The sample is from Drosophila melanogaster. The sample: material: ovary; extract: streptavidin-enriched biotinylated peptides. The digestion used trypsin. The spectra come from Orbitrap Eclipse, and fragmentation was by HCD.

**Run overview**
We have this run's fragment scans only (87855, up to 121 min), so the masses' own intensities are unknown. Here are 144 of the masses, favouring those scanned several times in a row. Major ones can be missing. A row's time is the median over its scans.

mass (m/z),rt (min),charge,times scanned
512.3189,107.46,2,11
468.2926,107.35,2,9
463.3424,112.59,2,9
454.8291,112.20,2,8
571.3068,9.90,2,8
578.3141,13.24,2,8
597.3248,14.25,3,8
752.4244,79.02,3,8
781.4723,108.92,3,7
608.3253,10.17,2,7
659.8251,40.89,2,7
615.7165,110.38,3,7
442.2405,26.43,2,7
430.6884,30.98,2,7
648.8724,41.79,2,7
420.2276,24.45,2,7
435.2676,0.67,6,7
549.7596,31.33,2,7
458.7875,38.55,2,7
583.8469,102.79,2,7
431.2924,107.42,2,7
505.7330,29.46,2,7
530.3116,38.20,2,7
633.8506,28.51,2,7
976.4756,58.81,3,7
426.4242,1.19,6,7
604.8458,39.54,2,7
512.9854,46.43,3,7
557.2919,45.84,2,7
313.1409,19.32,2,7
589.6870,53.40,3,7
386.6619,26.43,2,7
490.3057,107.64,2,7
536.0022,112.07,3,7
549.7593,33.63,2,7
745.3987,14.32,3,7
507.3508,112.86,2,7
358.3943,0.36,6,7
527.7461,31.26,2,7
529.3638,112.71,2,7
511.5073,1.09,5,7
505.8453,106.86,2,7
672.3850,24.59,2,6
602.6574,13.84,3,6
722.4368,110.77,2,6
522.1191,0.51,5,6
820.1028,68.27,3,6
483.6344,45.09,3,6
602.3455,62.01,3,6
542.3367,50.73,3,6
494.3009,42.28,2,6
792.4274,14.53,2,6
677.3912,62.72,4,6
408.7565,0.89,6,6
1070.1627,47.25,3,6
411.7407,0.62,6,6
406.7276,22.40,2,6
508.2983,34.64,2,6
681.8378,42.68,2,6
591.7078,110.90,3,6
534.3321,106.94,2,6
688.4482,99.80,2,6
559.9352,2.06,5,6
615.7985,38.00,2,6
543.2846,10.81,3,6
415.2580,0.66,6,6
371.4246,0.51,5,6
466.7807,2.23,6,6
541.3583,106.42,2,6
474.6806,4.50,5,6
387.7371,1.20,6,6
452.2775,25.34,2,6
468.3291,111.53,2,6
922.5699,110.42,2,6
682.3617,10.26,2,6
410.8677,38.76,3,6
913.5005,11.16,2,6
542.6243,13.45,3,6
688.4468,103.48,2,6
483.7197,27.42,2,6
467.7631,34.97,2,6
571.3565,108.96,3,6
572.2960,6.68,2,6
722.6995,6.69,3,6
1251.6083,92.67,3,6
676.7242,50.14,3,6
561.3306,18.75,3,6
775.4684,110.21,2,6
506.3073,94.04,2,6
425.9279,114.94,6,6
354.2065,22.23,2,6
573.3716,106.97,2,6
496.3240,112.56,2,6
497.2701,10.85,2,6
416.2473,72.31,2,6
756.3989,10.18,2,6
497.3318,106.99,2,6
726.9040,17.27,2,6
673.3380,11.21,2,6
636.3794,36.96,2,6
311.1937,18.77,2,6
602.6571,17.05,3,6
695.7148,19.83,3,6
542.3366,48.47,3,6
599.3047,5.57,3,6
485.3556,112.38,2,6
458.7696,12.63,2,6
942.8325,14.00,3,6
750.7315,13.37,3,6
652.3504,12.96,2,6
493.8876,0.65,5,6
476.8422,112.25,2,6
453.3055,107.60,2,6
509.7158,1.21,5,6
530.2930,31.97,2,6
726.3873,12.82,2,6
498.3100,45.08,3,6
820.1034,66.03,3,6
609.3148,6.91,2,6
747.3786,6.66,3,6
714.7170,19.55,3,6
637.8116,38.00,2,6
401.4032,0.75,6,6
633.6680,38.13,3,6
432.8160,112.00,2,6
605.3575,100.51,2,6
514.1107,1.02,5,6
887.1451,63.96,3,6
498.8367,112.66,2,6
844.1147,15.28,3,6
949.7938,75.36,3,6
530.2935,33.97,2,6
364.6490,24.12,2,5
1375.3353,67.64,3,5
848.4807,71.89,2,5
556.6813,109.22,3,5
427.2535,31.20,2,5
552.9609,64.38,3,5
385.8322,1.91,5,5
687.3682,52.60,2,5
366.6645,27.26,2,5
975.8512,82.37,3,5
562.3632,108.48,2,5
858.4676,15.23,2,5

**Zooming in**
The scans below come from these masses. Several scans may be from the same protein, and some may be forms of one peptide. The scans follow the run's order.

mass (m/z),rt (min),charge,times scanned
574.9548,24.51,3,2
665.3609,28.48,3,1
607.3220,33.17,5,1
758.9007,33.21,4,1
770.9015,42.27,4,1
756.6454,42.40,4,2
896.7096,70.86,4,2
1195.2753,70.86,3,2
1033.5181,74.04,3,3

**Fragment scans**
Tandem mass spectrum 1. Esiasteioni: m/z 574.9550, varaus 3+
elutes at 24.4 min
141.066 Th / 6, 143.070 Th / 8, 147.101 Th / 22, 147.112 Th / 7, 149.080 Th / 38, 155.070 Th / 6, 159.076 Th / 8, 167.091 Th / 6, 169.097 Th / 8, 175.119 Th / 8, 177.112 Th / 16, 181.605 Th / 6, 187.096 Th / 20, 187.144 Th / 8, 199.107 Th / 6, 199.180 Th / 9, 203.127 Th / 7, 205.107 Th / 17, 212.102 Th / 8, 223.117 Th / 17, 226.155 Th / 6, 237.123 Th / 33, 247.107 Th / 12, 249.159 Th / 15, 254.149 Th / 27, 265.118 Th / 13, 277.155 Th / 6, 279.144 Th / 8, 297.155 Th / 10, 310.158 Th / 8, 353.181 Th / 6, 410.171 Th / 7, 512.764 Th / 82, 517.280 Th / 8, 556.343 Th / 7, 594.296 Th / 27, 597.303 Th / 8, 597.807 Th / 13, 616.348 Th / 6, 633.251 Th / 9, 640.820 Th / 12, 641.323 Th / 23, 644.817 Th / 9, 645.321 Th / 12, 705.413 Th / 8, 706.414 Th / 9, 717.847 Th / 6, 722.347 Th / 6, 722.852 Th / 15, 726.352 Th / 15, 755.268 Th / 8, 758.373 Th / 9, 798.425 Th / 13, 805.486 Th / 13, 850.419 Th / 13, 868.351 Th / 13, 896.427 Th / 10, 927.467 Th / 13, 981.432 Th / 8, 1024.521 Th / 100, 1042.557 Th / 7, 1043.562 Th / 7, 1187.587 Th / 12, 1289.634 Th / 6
First choice: GTLYTYPENFRAYK (0.99)
Source protein: Elongation factor 1-gamma (eEF1gamma, Q9NJH0)
Fragment ions:
m/z 147.112: y1
m/z 798.425: y6
m/z 927.467: y7
m/z 1024.521: y8
m/z 512.764: y8^2
m/z 1187.587: y9
m/z 594.296: y9^2
m/z 644.817: y10^2
m/z 726.352: y11^2
m/z 159.076: b2
m/z 141.066: b2-H2O
m/z 254.149: b3-H2O
m/z 645.321: y10^2 M+1

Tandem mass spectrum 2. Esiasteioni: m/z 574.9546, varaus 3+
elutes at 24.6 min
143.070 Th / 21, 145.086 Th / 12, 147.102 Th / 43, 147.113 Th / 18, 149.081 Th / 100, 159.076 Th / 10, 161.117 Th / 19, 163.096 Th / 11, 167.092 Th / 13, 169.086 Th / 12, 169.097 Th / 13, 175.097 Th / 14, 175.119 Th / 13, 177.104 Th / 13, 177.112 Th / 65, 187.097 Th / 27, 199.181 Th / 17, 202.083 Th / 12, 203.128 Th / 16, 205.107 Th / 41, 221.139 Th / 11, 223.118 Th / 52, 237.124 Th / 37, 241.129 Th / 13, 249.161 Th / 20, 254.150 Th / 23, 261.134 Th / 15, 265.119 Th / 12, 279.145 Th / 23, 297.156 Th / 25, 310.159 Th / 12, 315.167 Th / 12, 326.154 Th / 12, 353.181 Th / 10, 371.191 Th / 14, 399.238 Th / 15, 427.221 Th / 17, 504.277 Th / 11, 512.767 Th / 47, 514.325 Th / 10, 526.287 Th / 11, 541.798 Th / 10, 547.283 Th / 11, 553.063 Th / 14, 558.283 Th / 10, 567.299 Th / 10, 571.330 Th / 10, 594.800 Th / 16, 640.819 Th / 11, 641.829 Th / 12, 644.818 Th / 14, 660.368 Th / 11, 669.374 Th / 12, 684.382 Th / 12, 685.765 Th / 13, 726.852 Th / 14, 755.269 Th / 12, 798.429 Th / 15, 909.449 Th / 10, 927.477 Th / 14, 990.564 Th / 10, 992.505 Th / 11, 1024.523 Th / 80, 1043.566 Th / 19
The same precursor as scan 1 and at about the same time. Recurring here: that scan's b2, y1, y6, y7, y8, y8^2 and y10^2.
First choice: GTLYTYPENFRAYK (0.99)
Source protein: Elongation factor 1-gamma (eEF1gamma, Q9NJH0)
Fragment ions:
m/z 147.113: y1
m/z 684.382: y5
m/z 798.429: y6
m/z 927.477: y7
m/z 1024.523: y8
m/z 512.767: y8^2
m/z 644.818: y10^2
m/z 159.076: b2
m/z 909.449: y7-H2O
m/z 254.150: b3-H2O

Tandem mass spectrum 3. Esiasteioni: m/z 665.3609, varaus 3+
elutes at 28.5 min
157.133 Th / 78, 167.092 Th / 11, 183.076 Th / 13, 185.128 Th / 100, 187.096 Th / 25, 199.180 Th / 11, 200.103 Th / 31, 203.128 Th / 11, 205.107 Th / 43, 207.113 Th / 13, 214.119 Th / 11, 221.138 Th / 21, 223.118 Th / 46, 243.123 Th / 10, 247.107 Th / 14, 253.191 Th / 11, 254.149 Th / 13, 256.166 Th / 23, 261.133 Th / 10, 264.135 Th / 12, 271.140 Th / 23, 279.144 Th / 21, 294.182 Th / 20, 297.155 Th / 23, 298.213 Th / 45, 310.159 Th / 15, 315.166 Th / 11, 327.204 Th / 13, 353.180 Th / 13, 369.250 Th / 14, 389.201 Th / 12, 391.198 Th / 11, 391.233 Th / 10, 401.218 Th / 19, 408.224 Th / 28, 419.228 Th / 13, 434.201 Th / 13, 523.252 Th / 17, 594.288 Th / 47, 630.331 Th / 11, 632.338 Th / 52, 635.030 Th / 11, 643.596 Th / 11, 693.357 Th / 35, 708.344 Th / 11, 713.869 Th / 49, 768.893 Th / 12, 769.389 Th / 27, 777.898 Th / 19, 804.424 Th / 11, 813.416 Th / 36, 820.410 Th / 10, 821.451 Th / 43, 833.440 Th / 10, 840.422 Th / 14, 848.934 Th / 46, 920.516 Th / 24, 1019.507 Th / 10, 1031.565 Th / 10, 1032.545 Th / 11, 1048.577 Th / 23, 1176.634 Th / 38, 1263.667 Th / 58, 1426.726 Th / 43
First choice: ALIAAQYSGAQVKVADNFK (0.99)
Source protein: Elongation factor 1-gamma (eEF1gamma, Q9NJH0)
Fragment ions:
m/z 294.182: y2
m/z 408.224: y3
m/z 523.252: y4
m/z 594.288: y5
m/z 693.357: y6
m/z 821.451: y7
m/z 920.516: y8
m/z 1048.577: y9
m/z 1176.634: y11
m/z 1263.667: y12
m/z 632.338: y12^2
m/z 1426.726: y13
m/z 713.869: y13^2
m/z 777.898: y14^2
m/z 813.416: y15^2
m/z 848.934: y16^2
m/z 185.128: b2
m/z 298.213: b3
m/z 369.250: b4
m/z 391.198: y3-NH3
m/z 804.424: y7-NH3
m/z 768.893: y14-H2O^2
m/z 769.389: y14-NH3^2
m/z 840.422: y16-NH3^2
m/z 157.133: a2
m/z 200.103: internal-AQ
m/z 256.166: internal-IAA
m/z 271.140: internal-AAQ
m/z 434.201: internal-AAQY

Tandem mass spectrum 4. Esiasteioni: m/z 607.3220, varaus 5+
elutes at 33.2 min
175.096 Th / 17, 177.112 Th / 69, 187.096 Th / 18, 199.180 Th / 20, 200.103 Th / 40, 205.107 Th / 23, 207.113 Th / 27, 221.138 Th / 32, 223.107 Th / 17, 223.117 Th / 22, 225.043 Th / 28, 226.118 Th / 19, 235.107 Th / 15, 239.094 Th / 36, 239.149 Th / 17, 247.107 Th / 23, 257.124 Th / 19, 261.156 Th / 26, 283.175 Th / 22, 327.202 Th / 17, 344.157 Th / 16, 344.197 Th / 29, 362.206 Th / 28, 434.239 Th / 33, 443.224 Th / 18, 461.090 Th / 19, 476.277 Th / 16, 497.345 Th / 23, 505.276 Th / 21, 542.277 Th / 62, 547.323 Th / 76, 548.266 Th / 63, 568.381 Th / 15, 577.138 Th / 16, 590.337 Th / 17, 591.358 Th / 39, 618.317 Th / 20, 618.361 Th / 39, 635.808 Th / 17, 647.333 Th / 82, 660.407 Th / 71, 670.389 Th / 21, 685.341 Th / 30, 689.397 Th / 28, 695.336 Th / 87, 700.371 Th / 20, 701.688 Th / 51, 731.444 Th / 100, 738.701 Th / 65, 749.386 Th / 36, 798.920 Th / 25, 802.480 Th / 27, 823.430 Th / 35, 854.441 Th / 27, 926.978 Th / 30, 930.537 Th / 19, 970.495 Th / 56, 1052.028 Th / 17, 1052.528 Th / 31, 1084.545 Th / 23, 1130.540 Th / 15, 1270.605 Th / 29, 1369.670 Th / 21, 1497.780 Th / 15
First choice: AYKALIAAQYSGAQVKVADNFKFGETNK (0.99)
Source protein: Elongation factor 1-gamma (eEF1gamma, Q9NJH0)
Fragment ions:
m/z 261.156: y2
m/z 362.206: y3
m/z 548.266: y5
m/z 695.336: y6
m/z 823.430: y7
m/z 970.495: y8
m/z 1084.545: y9
m/z 1270.605: y11
m/z 635.808: y11^2
m/z 1369.670: y12
m/z 685.341: y12^2
m/z 1497.780: y13
m/z 749.386: y13^2
m/z 798.920: y14^2
m/z 926.978: y17^2
m/z 618.317: y17^3
m/z 647.333: y18^3
m/z 1052.028: y19^2
m/z 701.688: y19^3
m/z 235.107: b2
m/z 434.239: b4
m/z 547.323: b5
m/z 660.407: b6
m/z 731.444: b7
m/z 802.480: b8
m/z 930.537: b9
m/z 344.197: y3-H2O
m/z 854.441: y15-NH3^2
m/z 207.113: a2
m/z 200.103: internal-AQ
m/z 257.124: internal-GAQ
m/z 344.157: internal-SGAQ
m/z 1052.528: y19^2 M+1

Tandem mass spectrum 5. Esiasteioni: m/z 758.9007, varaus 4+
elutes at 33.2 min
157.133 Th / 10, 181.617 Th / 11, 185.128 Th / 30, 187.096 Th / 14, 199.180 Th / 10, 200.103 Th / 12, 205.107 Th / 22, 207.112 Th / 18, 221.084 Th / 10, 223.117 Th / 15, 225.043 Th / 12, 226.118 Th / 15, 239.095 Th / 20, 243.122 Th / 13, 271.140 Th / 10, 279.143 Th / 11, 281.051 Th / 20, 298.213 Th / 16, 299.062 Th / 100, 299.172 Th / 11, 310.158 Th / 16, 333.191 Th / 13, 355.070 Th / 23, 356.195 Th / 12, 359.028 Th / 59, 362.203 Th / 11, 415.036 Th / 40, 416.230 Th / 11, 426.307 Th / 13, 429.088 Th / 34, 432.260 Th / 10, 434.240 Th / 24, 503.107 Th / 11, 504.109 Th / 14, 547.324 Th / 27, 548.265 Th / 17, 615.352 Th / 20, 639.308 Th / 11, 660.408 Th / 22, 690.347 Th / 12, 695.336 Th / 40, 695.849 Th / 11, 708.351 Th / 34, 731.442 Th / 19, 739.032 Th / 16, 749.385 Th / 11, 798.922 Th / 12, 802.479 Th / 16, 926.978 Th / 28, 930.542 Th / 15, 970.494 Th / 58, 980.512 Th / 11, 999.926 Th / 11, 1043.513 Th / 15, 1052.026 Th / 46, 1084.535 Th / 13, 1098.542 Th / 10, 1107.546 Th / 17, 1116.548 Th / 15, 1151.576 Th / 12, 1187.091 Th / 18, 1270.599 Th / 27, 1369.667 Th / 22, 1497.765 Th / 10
The same neutral mass as scan 4, in a different charge state and at about the same time. The peaks in common include that scan's y9, y11, y12, y13, y13^2, y14^2, y17^2 and y19^2.
First choice: AYKALIAAQYSGAQVKVADNFKFGETNK (0.99)
Source protein: Elongation factor 1-gamma (eEF1gamma, Q9NJH0)
Fragment ions:
m/z 362.203: y3
m/z 548.265: y5
m/z 695.336: y6
m/z 970.494: y8
m/z 1084.535: y9
m/z 1270.599: y11
m/z 1369.667: y12
m/z 1497.765: y13
m/z 749.385: y13^2
m/z 798.922: y14^2
m/z 926.978: y17^2
m/z 1052.026: y19^2
m/z 1151.576: y21^2
m/z 1187.091: y22^2
m/z 434.240: b4
m/z 547.324: b5
m/z 660.408: b6
m/z 731.442: b7
m/z 802.479: b8
m/z 930.542: b9
m/z 1043.513: y19-NH3^2
m/z 1107.546: y20-NH3^2
m/z 416.230: b4-H2O
m/z 207.112: a2
m/z 157.133: internal-AL-CO
m/z 185.128: internal-AL
m/z 200.103: internal-AQ
m/z 271.140: internal-AAQ
m/z 298.213: internal-ALI
m/z 299.172: internal-AQV
m/z 333.191: internal-KFG
m/z 426.307: internal-KALI

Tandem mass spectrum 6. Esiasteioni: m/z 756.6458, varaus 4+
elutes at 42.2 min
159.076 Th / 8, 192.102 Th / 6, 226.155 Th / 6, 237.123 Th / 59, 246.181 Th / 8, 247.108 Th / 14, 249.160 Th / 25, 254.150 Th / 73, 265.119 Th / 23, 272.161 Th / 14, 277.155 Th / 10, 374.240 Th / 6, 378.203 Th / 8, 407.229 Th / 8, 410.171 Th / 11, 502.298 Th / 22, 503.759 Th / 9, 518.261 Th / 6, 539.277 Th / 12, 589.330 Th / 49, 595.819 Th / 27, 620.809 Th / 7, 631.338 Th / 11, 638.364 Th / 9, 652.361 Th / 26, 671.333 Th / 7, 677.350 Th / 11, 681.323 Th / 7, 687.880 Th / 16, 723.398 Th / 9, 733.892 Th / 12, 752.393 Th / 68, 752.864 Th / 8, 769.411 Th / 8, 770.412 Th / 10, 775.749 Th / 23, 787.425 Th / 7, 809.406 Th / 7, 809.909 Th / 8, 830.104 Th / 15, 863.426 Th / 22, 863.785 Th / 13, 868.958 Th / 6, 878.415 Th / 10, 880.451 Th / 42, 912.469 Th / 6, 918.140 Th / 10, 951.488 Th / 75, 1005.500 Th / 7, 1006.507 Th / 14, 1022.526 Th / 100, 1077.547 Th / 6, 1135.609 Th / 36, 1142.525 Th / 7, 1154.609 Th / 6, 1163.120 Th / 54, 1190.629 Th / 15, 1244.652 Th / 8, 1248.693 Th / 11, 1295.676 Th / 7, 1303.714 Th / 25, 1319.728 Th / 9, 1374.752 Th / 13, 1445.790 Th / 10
Compared with scan 1, the neutral mass is about 1300.71 Da heavier. Shared peaks include scan 1's b2. Moved by the same mass, divided by the ion's charge: scan 1's y8^2 to 1163.120 (y21^2 here), y9^2 to 1244.652 (y22^2 here).
First choice: GTLYTYPENFRAYKALIAAQYSGAQVK (0.99)
Source protein: Elongation factor 1-gamma (eEF1gamma, Q9NJH0)
Fragment ions:
m/z 246.181: y2
m/z 374.240: y3
m/z 502.298: y5
m/z 589.330: y6
m/z 752.393: y7
m/z 880.451: y8
m/z 951.488: y9
m/z 1022.526: y10
m/z 1135.609: y11
m/z 1248.693: y12
m/z 1319.728: y13
m/z 1163.120: y21^2
m/z 775.749: y21^3
m/z 1244.652: y22^2
m/z 830.104: y22^3
m/z 863.785: y23^3
m/z 918.140: y24^3
m/z 159.076: b2
m/z 272.161: b3
m/z 863.426: y8-NH3
m/z 1005.500: y10-NH3
m/z 1154.609: y21-NH3^2
m/z 254.150: b3-H2O
m/z 518.261: b5-H2O
m/z 681.323: b6-H2O
m/z 237.123: internal-YT-CO
m/z 247.108: internal-YT-H2O
m/z 249.160: internal-LY-CO
m/z 265.119: internal-YT
m/z 277.155: internal-LY
m/z 378.203: internal-TLY

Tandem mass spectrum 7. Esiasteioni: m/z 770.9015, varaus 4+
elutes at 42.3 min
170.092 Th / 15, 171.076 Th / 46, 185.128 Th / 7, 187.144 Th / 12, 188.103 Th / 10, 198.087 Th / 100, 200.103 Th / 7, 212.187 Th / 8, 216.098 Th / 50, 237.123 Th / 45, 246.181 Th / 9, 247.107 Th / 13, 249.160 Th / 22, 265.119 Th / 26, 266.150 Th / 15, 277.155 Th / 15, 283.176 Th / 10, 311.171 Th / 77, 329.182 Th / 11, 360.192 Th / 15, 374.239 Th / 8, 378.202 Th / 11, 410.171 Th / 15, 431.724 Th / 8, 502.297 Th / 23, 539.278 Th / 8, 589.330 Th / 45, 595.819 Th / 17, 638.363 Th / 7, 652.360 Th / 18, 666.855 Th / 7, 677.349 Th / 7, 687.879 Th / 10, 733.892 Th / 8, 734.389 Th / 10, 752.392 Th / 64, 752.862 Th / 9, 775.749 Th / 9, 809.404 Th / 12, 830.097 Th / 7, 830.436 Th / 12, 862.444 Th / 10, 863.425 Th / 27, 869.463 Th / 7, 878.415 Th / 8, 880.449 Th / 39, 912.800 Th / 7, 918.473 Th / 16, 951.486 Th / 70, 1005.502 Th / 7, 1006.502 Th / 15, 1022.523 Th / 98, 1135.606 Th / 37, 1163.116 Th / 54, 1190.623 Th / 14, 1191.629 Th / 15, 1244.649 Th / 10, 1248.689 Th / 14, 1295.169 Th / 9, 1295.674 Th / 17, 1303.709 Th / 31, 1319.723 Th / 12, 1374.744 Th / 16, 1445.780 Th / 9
Against scan 6, this peptide measures about 57.02 Da heavier. Shared peaks include scan 6's y10, y11, y12, y13, y21^2, y21^3, y22^2 and y22^3. Shifted by that mass: scan 6's b2 to 216.098, b3 to 329.182.
First choice: (+57.02)-GTLYTYPENFRAYKALIAAQYSGAQVK (0.70)
Source protein: Elongation factor 1-gamma (eEF1gamma, Q9NJH0), if the peptide is right
Fragment ions:
m/z 246.181: y2
m/z 374.239: y3
m/z 502.297: y5
m/z 589.330: y6
m/z 752.392: y7
m/z 880.449: y8
m/z 951.486: y9
m/z 1022.523: y10
m/z 1135.606: y11
m/z 1248.689: y12
m/z 1319.723: y13
m/z 1163.116: y21^2
m/z 775.749: y21^3
m/z 1244.649: y22^2
m/z 830.097: y22^3
m/z 1295.169: y23^2
m/z 216.098: b2
m/z 329.182: b3
m/z 734.389: b19^3
m/z 862.444: y8-H2O
m/z 863.425: y8-NH3
m/z 431.724: y8-H2O^2
m/z 1005.502: y10-NH3
m/z 198.087: b2-H2O
m/z 311.171: b3-H2O
m/z 188.103: a2
m/z 185.128: internal-AL
m/z 200.103: internal-AQ
m/z 237.123: internal-YT-CO
m/z 247.107: internal-YT-H2O
m/z 249.160: internal-LY-CO
m/z 265.119: internal-YT
m/z 277.155: internal-LY
m/z 360.192: internal-TLY-H2O
m/z 378.202: internal-TLY
m/z 830.436: y22^3 M+1
m/z 1295.674: y23^2 M+1

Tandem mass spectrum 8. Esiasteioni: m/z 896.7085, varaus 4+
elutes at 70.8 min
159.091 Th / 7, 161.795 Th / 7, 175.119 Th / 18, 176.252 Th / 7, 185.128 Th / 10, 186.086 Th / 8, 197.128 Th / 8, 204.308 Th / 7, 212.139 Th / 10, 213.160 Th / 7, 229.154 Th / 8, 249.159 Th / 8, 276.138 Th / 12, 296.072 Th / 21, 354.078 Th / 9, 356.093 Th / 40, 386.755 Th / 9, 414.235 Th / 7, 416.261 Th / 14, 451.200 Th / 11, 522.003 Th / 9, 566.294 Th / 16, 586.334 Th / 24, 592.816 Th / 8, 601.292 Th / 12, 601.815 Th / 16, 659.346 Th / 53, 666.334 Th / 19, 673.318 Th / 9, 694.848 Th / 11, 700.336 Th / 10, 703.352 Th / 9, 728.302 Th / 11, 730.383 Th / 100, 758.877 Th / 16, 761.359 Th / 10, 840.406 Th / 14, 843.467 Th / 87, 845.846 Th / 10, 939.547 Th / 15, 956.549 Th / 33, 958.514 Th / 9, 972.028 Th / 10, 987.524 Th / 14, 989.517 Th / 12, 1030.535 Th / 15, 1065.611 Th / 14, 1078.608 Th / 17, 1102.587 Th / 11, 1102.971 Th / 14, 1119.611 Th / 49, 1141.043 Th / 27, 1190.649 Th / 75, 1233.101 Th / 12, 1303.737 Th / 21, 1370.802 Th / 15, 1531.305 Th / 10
First choice: FPGGKVPAFETAEGQYLSESNAIAYLLANEQLR (0.99)
Source protein: Elongation factor 1-gamma (eEF1gamma, Q9NJH0)
Fragment ions:
m/z 175.119: y1
m/z 416.261: y3
m/z 659.346: y5
m/z 730.383: y6
m/z 843.467: y7
m/z 956.549: y8
m/z 1119.611: y9
m/z 1190.649: y10
m/z 1303.737: y11
m/z 586.334: b6
m/z 1030.535: b10
m/z 566.294: b11^2
m/z 601.815: b12^2
m/z 666.334: b13^2
m/z 694.848: b14^2
m/z 758.877: b15^2
m/z 840.406: b16^2
m/z 1141.043: b22^2
m/z 1233.101: b24^2
m/z 1102.587: y9-NH3
m/z 185.128: internal-AI
m/z 186.086: internal-GQ
m/z 197.128: internal-VP

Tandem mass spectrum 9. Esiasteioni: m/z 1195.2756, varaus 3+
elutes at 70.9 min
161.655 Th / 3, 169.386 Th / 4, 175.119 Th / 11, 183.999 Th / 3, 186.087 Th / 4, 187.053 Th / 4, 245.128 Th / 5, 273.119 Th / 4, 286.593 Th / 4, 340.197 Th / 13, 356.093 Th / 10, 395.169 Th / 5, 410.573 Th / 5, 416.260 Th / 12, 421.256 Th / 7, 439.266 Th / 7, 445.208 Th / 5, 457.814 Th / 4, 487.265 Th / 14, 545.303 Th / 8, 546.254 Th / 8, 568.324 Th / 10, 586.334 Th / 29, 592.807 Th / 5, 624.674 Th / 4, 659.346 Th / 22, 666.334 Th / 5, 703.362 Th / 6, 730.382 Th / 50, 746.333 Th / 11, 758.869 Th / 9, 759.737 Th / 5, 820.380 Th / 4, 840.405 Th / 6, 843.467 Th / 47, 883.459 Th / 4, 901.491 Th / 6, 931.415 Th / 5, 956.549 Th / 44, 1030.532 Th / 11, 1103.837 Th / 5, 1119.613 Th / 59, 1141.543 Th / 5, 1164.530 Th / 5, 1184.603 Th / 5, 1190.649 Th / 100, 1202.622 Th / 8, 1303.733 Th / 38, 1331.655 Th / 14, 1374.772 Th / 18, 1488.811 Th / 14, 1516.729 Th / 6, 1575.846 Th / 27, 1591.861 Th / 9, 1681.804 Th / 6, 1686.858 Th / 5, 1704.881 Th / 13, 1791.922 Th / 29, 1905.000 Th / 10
Same neutral mass as scan 8, in a different charge state and at about the same time. Recurring here: that scan's y3, y5, y6, y7, y8, y9, y10 and y11.
First choice: FPGGKVPAFETAEGQYLSESNAIAYLLANEQLR (0.99)
Source protein: Elongation factor 1-gamma (eEF1gamma, Q9NJH0)
Fragment ions:
m/z 175.119: y1
m/z 416.260: y3
m/z 545.303: y4
m/z 659.346: y5
m/z 730.382: y6
m/z 843.467: y7
m/z 956.549: y8
m/z 1119.613: y9
m/z 1190.649: y10
m/z 1303.733: y11
m/z 1374.772: y12
m/z 1488.811: y13
m/z 1575.846: y14
m/z 1704.881: y15
m/z 1791.922: y16
m/z 1905.000: y17
m/z 245.128: b2
m/z 487.265: b5
m/z 586.334: b6
m/z 901.491: b9
m/z 1030.532: b10
m/z 1202.622: b12
m/z 1331.655: b13
m/z 666.334: b13^2
m/z 1516.729: b15
m/z 758.869: b15^2
m/z 840.405: b16^2
m/z 568.324: b6-H2O
m/z 1184.603: b12-H2O
m/z 592.807: b12-H2O^2
m/z 186.087: internal-GQ
m/z 273.119: internal-SNA
m/z 340.197: internal-PGGK
m/z 439.266: internal-PGGKV
m/z 445.208: internal-PAFE
m/z 546.254: internal-PAFET

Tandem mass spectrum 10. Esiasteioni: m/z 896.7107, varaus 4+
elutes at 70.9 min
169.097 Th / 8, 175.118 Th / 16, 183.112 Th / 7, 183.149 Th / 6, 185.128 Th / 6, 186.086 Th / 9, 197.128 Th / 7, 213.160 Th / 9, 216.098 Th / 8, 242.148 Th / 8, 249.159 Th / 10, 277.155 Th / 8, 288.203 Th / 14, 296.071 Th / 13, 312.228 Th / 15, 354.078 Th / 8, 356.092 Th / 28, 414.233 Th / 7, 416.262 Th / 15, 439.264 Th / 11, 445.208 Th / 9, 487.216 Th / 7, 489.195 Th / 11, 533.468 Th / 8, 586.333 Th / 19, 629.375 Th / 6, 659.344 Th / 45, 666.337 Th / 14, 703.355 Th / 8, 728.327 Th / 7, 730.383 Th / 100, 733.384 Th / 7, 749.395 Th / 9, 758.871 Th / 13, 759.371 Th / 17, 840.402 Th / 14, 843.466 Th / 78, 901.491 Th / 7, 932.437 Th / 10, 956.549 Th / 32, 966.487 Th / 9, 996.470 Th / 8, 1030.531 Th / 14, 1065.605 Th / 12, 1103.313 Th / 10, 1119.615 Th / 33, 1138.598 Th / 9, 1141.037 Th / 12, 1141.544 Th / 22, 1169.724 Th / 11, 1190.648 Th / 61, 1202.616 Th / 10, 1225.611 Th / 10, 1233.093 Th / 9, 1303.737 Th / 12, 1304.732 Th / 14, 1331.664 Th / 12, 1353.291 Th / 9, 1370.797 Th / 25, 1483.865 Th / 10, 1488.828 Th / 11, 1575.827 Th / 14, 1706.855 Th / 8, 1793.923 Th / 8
Same neutral mass as scan 9, at another charge and at about the same time. The peaks in common include that scan's y5, y6, y7, y8, y9, y10, y11 and y13.
First choice: FPGGKVPAFETAEGQYLSESNAIAYLLANEQLR (0.99)
Source protein: Elongation factor 1-gamma (eEF1gamma, Q9NJH0)
Fragment ions:
m/z 175.118: y1
m/z 288.203: y2
m/z 416.262: y3
m/z 659.344: y5
m/z 730.383: y6
m/z 843.466: y7
m/z 956.549: y8
m/z 1119.615: y9
m/z 1190.648: y10
m/z 1303.737: y11
m/z 1488.828: y13
m/z 586.333: b6
m/z 901.491: b9
m/z 1030.531: b10
m/z 1202.616: b12
m/z 1331.664: b13
m/z 666.337: b13^2
m/z 758.871: b15^2
m/z 840.402: b16^2
m/z 1141.037: b22^2
m/z 1233.093: b24^2
m/z 996.470: b19-NH3^2
m/z 169.097: internal-PA
m/z 185.128: internal-AI
m/z 186.086: internal-GQ
m/z 197.128: internal-VP
m/z 242.148: internal-QL
m/z 249.159: internal-YL-CO
m/z 277.155: internal-YL
m/z 439.264: internal-PGGKV
m/z 445.208: internal-PAFE
m/z 759.371: b15^2 M+1
m/z 1141.544: b22^2 M+1
m/z 1304.732: y11 M+1

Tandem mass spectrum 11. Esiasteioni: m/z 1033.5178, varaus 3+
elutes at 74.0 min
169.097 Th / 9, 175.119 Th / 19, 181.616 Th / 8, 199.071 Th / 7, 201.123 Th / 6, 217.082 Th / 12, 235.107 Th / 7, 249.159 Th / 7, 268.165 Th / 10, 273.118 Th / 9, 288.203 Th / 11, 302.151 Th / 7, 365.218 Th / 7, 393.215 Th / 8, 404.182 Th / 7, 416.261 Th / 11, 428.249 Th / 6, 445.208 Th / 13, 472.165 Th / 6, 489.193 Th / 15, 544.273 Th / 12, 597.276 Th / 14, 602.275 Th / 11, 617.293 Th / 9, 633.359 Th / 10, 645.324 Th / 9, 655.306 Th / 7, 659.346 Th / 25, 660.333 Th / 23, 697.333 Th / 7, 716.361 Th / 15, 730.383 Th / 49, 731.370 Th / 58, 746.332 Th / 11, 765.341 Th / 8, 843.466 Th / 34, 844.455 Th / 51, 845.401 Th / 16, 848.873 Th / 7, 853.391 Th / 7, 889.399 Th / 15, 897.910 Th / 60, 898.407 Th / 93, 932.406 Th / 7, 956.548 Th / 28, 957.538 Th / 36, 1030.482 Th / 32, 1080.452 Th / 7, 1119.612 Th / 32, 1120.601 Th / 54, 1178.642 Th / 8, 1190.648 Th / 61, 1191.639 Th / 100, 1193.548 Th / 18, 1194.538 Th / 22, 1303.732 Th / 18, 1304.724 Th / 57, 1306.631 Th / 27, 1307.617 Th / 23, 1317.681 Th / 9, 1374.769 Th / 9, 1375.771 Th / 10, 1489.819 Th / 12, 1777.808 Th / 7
Against scan 10, this peptide measures about 485.28 Da lighter. The peaks in common include that scan's y1, y2 and y3.
First choice: VPAFETAEGQYLSESNAIAYLLAN(+0.98)EQLR (0.80); alternatively VPAFETAEGQYLSESNAIAYLLANEQ(+0.98)LR (0.10)
Source protein: Elongation factor 1-gamma (eEF1gamma, Q9NJH0)
Fragment ions (best match):
m/z 175.119: y1
m/z 288.203: y2
m/z 416.261: y3
m/z 660.333: y5
m/z 731.370: y6
m/z 844.455: y7
m/z 957.538: y8
m/z 1120.601: y9
m/z 1191.639: y10
m/z 1304.724: y11
m/z 1375.771: y12
m/z 268.165: b3
m/z 544.273: b5
m/z 645.324: b6
m/z 716.361: b7
m/z 845.401: b8
m/z 1030.482: b10
m/z 1193.548: b11
m/z 1306.631: b12
m/z 1777.808: b17-NH3
m/z 169.097: internal-PA
m/z 199.071: internal-SE-H2O
m/z 201.123: internal-LS
m/z 217.082: internal-SE
m/z 235.107: internal-AY
m/z 273.118: internal-SNA
m/z 445.208: internal-PAFE
m/z 617.293: internal-PAFETA

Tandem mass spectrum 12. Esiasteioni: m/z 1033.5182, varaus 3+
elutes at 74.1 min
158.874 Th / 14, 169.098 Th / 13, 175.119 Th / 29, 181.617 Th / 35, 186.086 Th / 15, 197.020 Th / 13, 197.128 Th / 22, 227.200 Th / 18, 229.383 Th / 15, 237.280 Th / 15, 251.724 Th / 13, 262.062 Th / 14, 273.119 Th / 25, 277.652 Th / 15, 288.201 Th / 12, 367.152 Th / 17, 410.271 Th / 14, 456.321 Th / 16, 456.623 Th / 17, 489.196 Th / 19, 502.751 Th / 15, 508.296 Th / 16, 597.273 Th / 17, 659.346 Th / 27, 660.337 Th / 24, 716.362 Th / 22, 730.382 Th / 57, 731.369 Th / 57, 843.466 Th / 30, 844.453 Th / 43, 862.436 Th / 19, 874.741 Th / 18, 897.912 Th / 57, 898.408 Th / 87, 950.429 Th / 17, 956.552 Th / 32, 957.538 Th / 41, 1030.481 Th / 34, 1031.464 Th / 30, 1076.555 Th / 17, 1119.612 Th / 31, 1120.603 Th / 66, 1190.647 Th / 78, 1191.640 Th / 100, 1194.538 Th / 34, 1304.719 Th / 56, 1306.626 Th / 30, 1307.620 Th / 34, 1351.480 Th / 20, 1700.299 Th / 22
First choice: VPAFETAEGQYLSESNAIAYLLANEQ(+0.98)LR (0.55); alternatively VPAFETAEGQYLSESNAIAYLLAN(+0.98)EQLR (0.30)
Source protein: Elongation factor 1-gamma (eEF1gamma, Q9NJH0)
Fragment ions (best match):
m/z 175.119: y1
m/z 288.201: y2
m/z 660.337: y5
m/z 731.369: y6
m/z 844.453: y7
m/z 957.538: y8
m/z 1120.603: y9
m/z 1191.640: y10
m/z 1304.719: y11
m/z 197.128: b2
m/z 716.362: b7
m/z 1030.481: b10
m/z 1306.626: b12
m/z 273.119: internal-SNA
m/z 1307.620: b12 M+1

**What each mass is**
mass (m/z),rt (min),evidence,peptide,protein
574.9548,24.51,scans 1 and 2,GTLYTYPENFRAYK,eEF1gamma
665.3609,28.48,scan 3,ALIAAQYSGAQVKVADNFK,eEF1gamma
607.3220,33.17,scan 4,AYKALIAAQYSGAQVKVADNFKFGETNK,eEF1gamma
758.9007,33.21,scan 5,AYKALIAAQYSGAQVKVADNFKFGETNK,eEF1gamma
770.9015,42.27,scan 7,(+57.02)-GTLYTYPENFRAYKALIAAQYSGAQVK (uncertain),"eEF1gamma, if the peptide is right"
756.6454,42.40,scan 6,GTLYTYPENFRAYKALIAAQYSGAQVK,eEF1gamma
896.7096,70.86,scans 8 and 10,FPGGKVPAFETAEGQYLSESNAIAYLLANEQLR,eEF1gamma
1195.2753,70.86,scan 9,FPGGKVPAFETAEGQYLSESNAIAYLLANEQLR,eEF1gamma
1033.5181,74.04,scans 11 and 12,VPAFETAEGQYLSESNAIAYLLAN(+0.98)EQLR (site uncertain),eEF1gamma

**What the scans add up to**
- Scans 1, 2, 3, 4, 5, 6, 8, 9, 10, 11 and 12: 6 peptides of Elongation factor 1-gamma (eEF1gamma, Q9NJH0). These scans cover residues 4-42 and 50-82 of its 431 residues. Scan 7 may belong here too.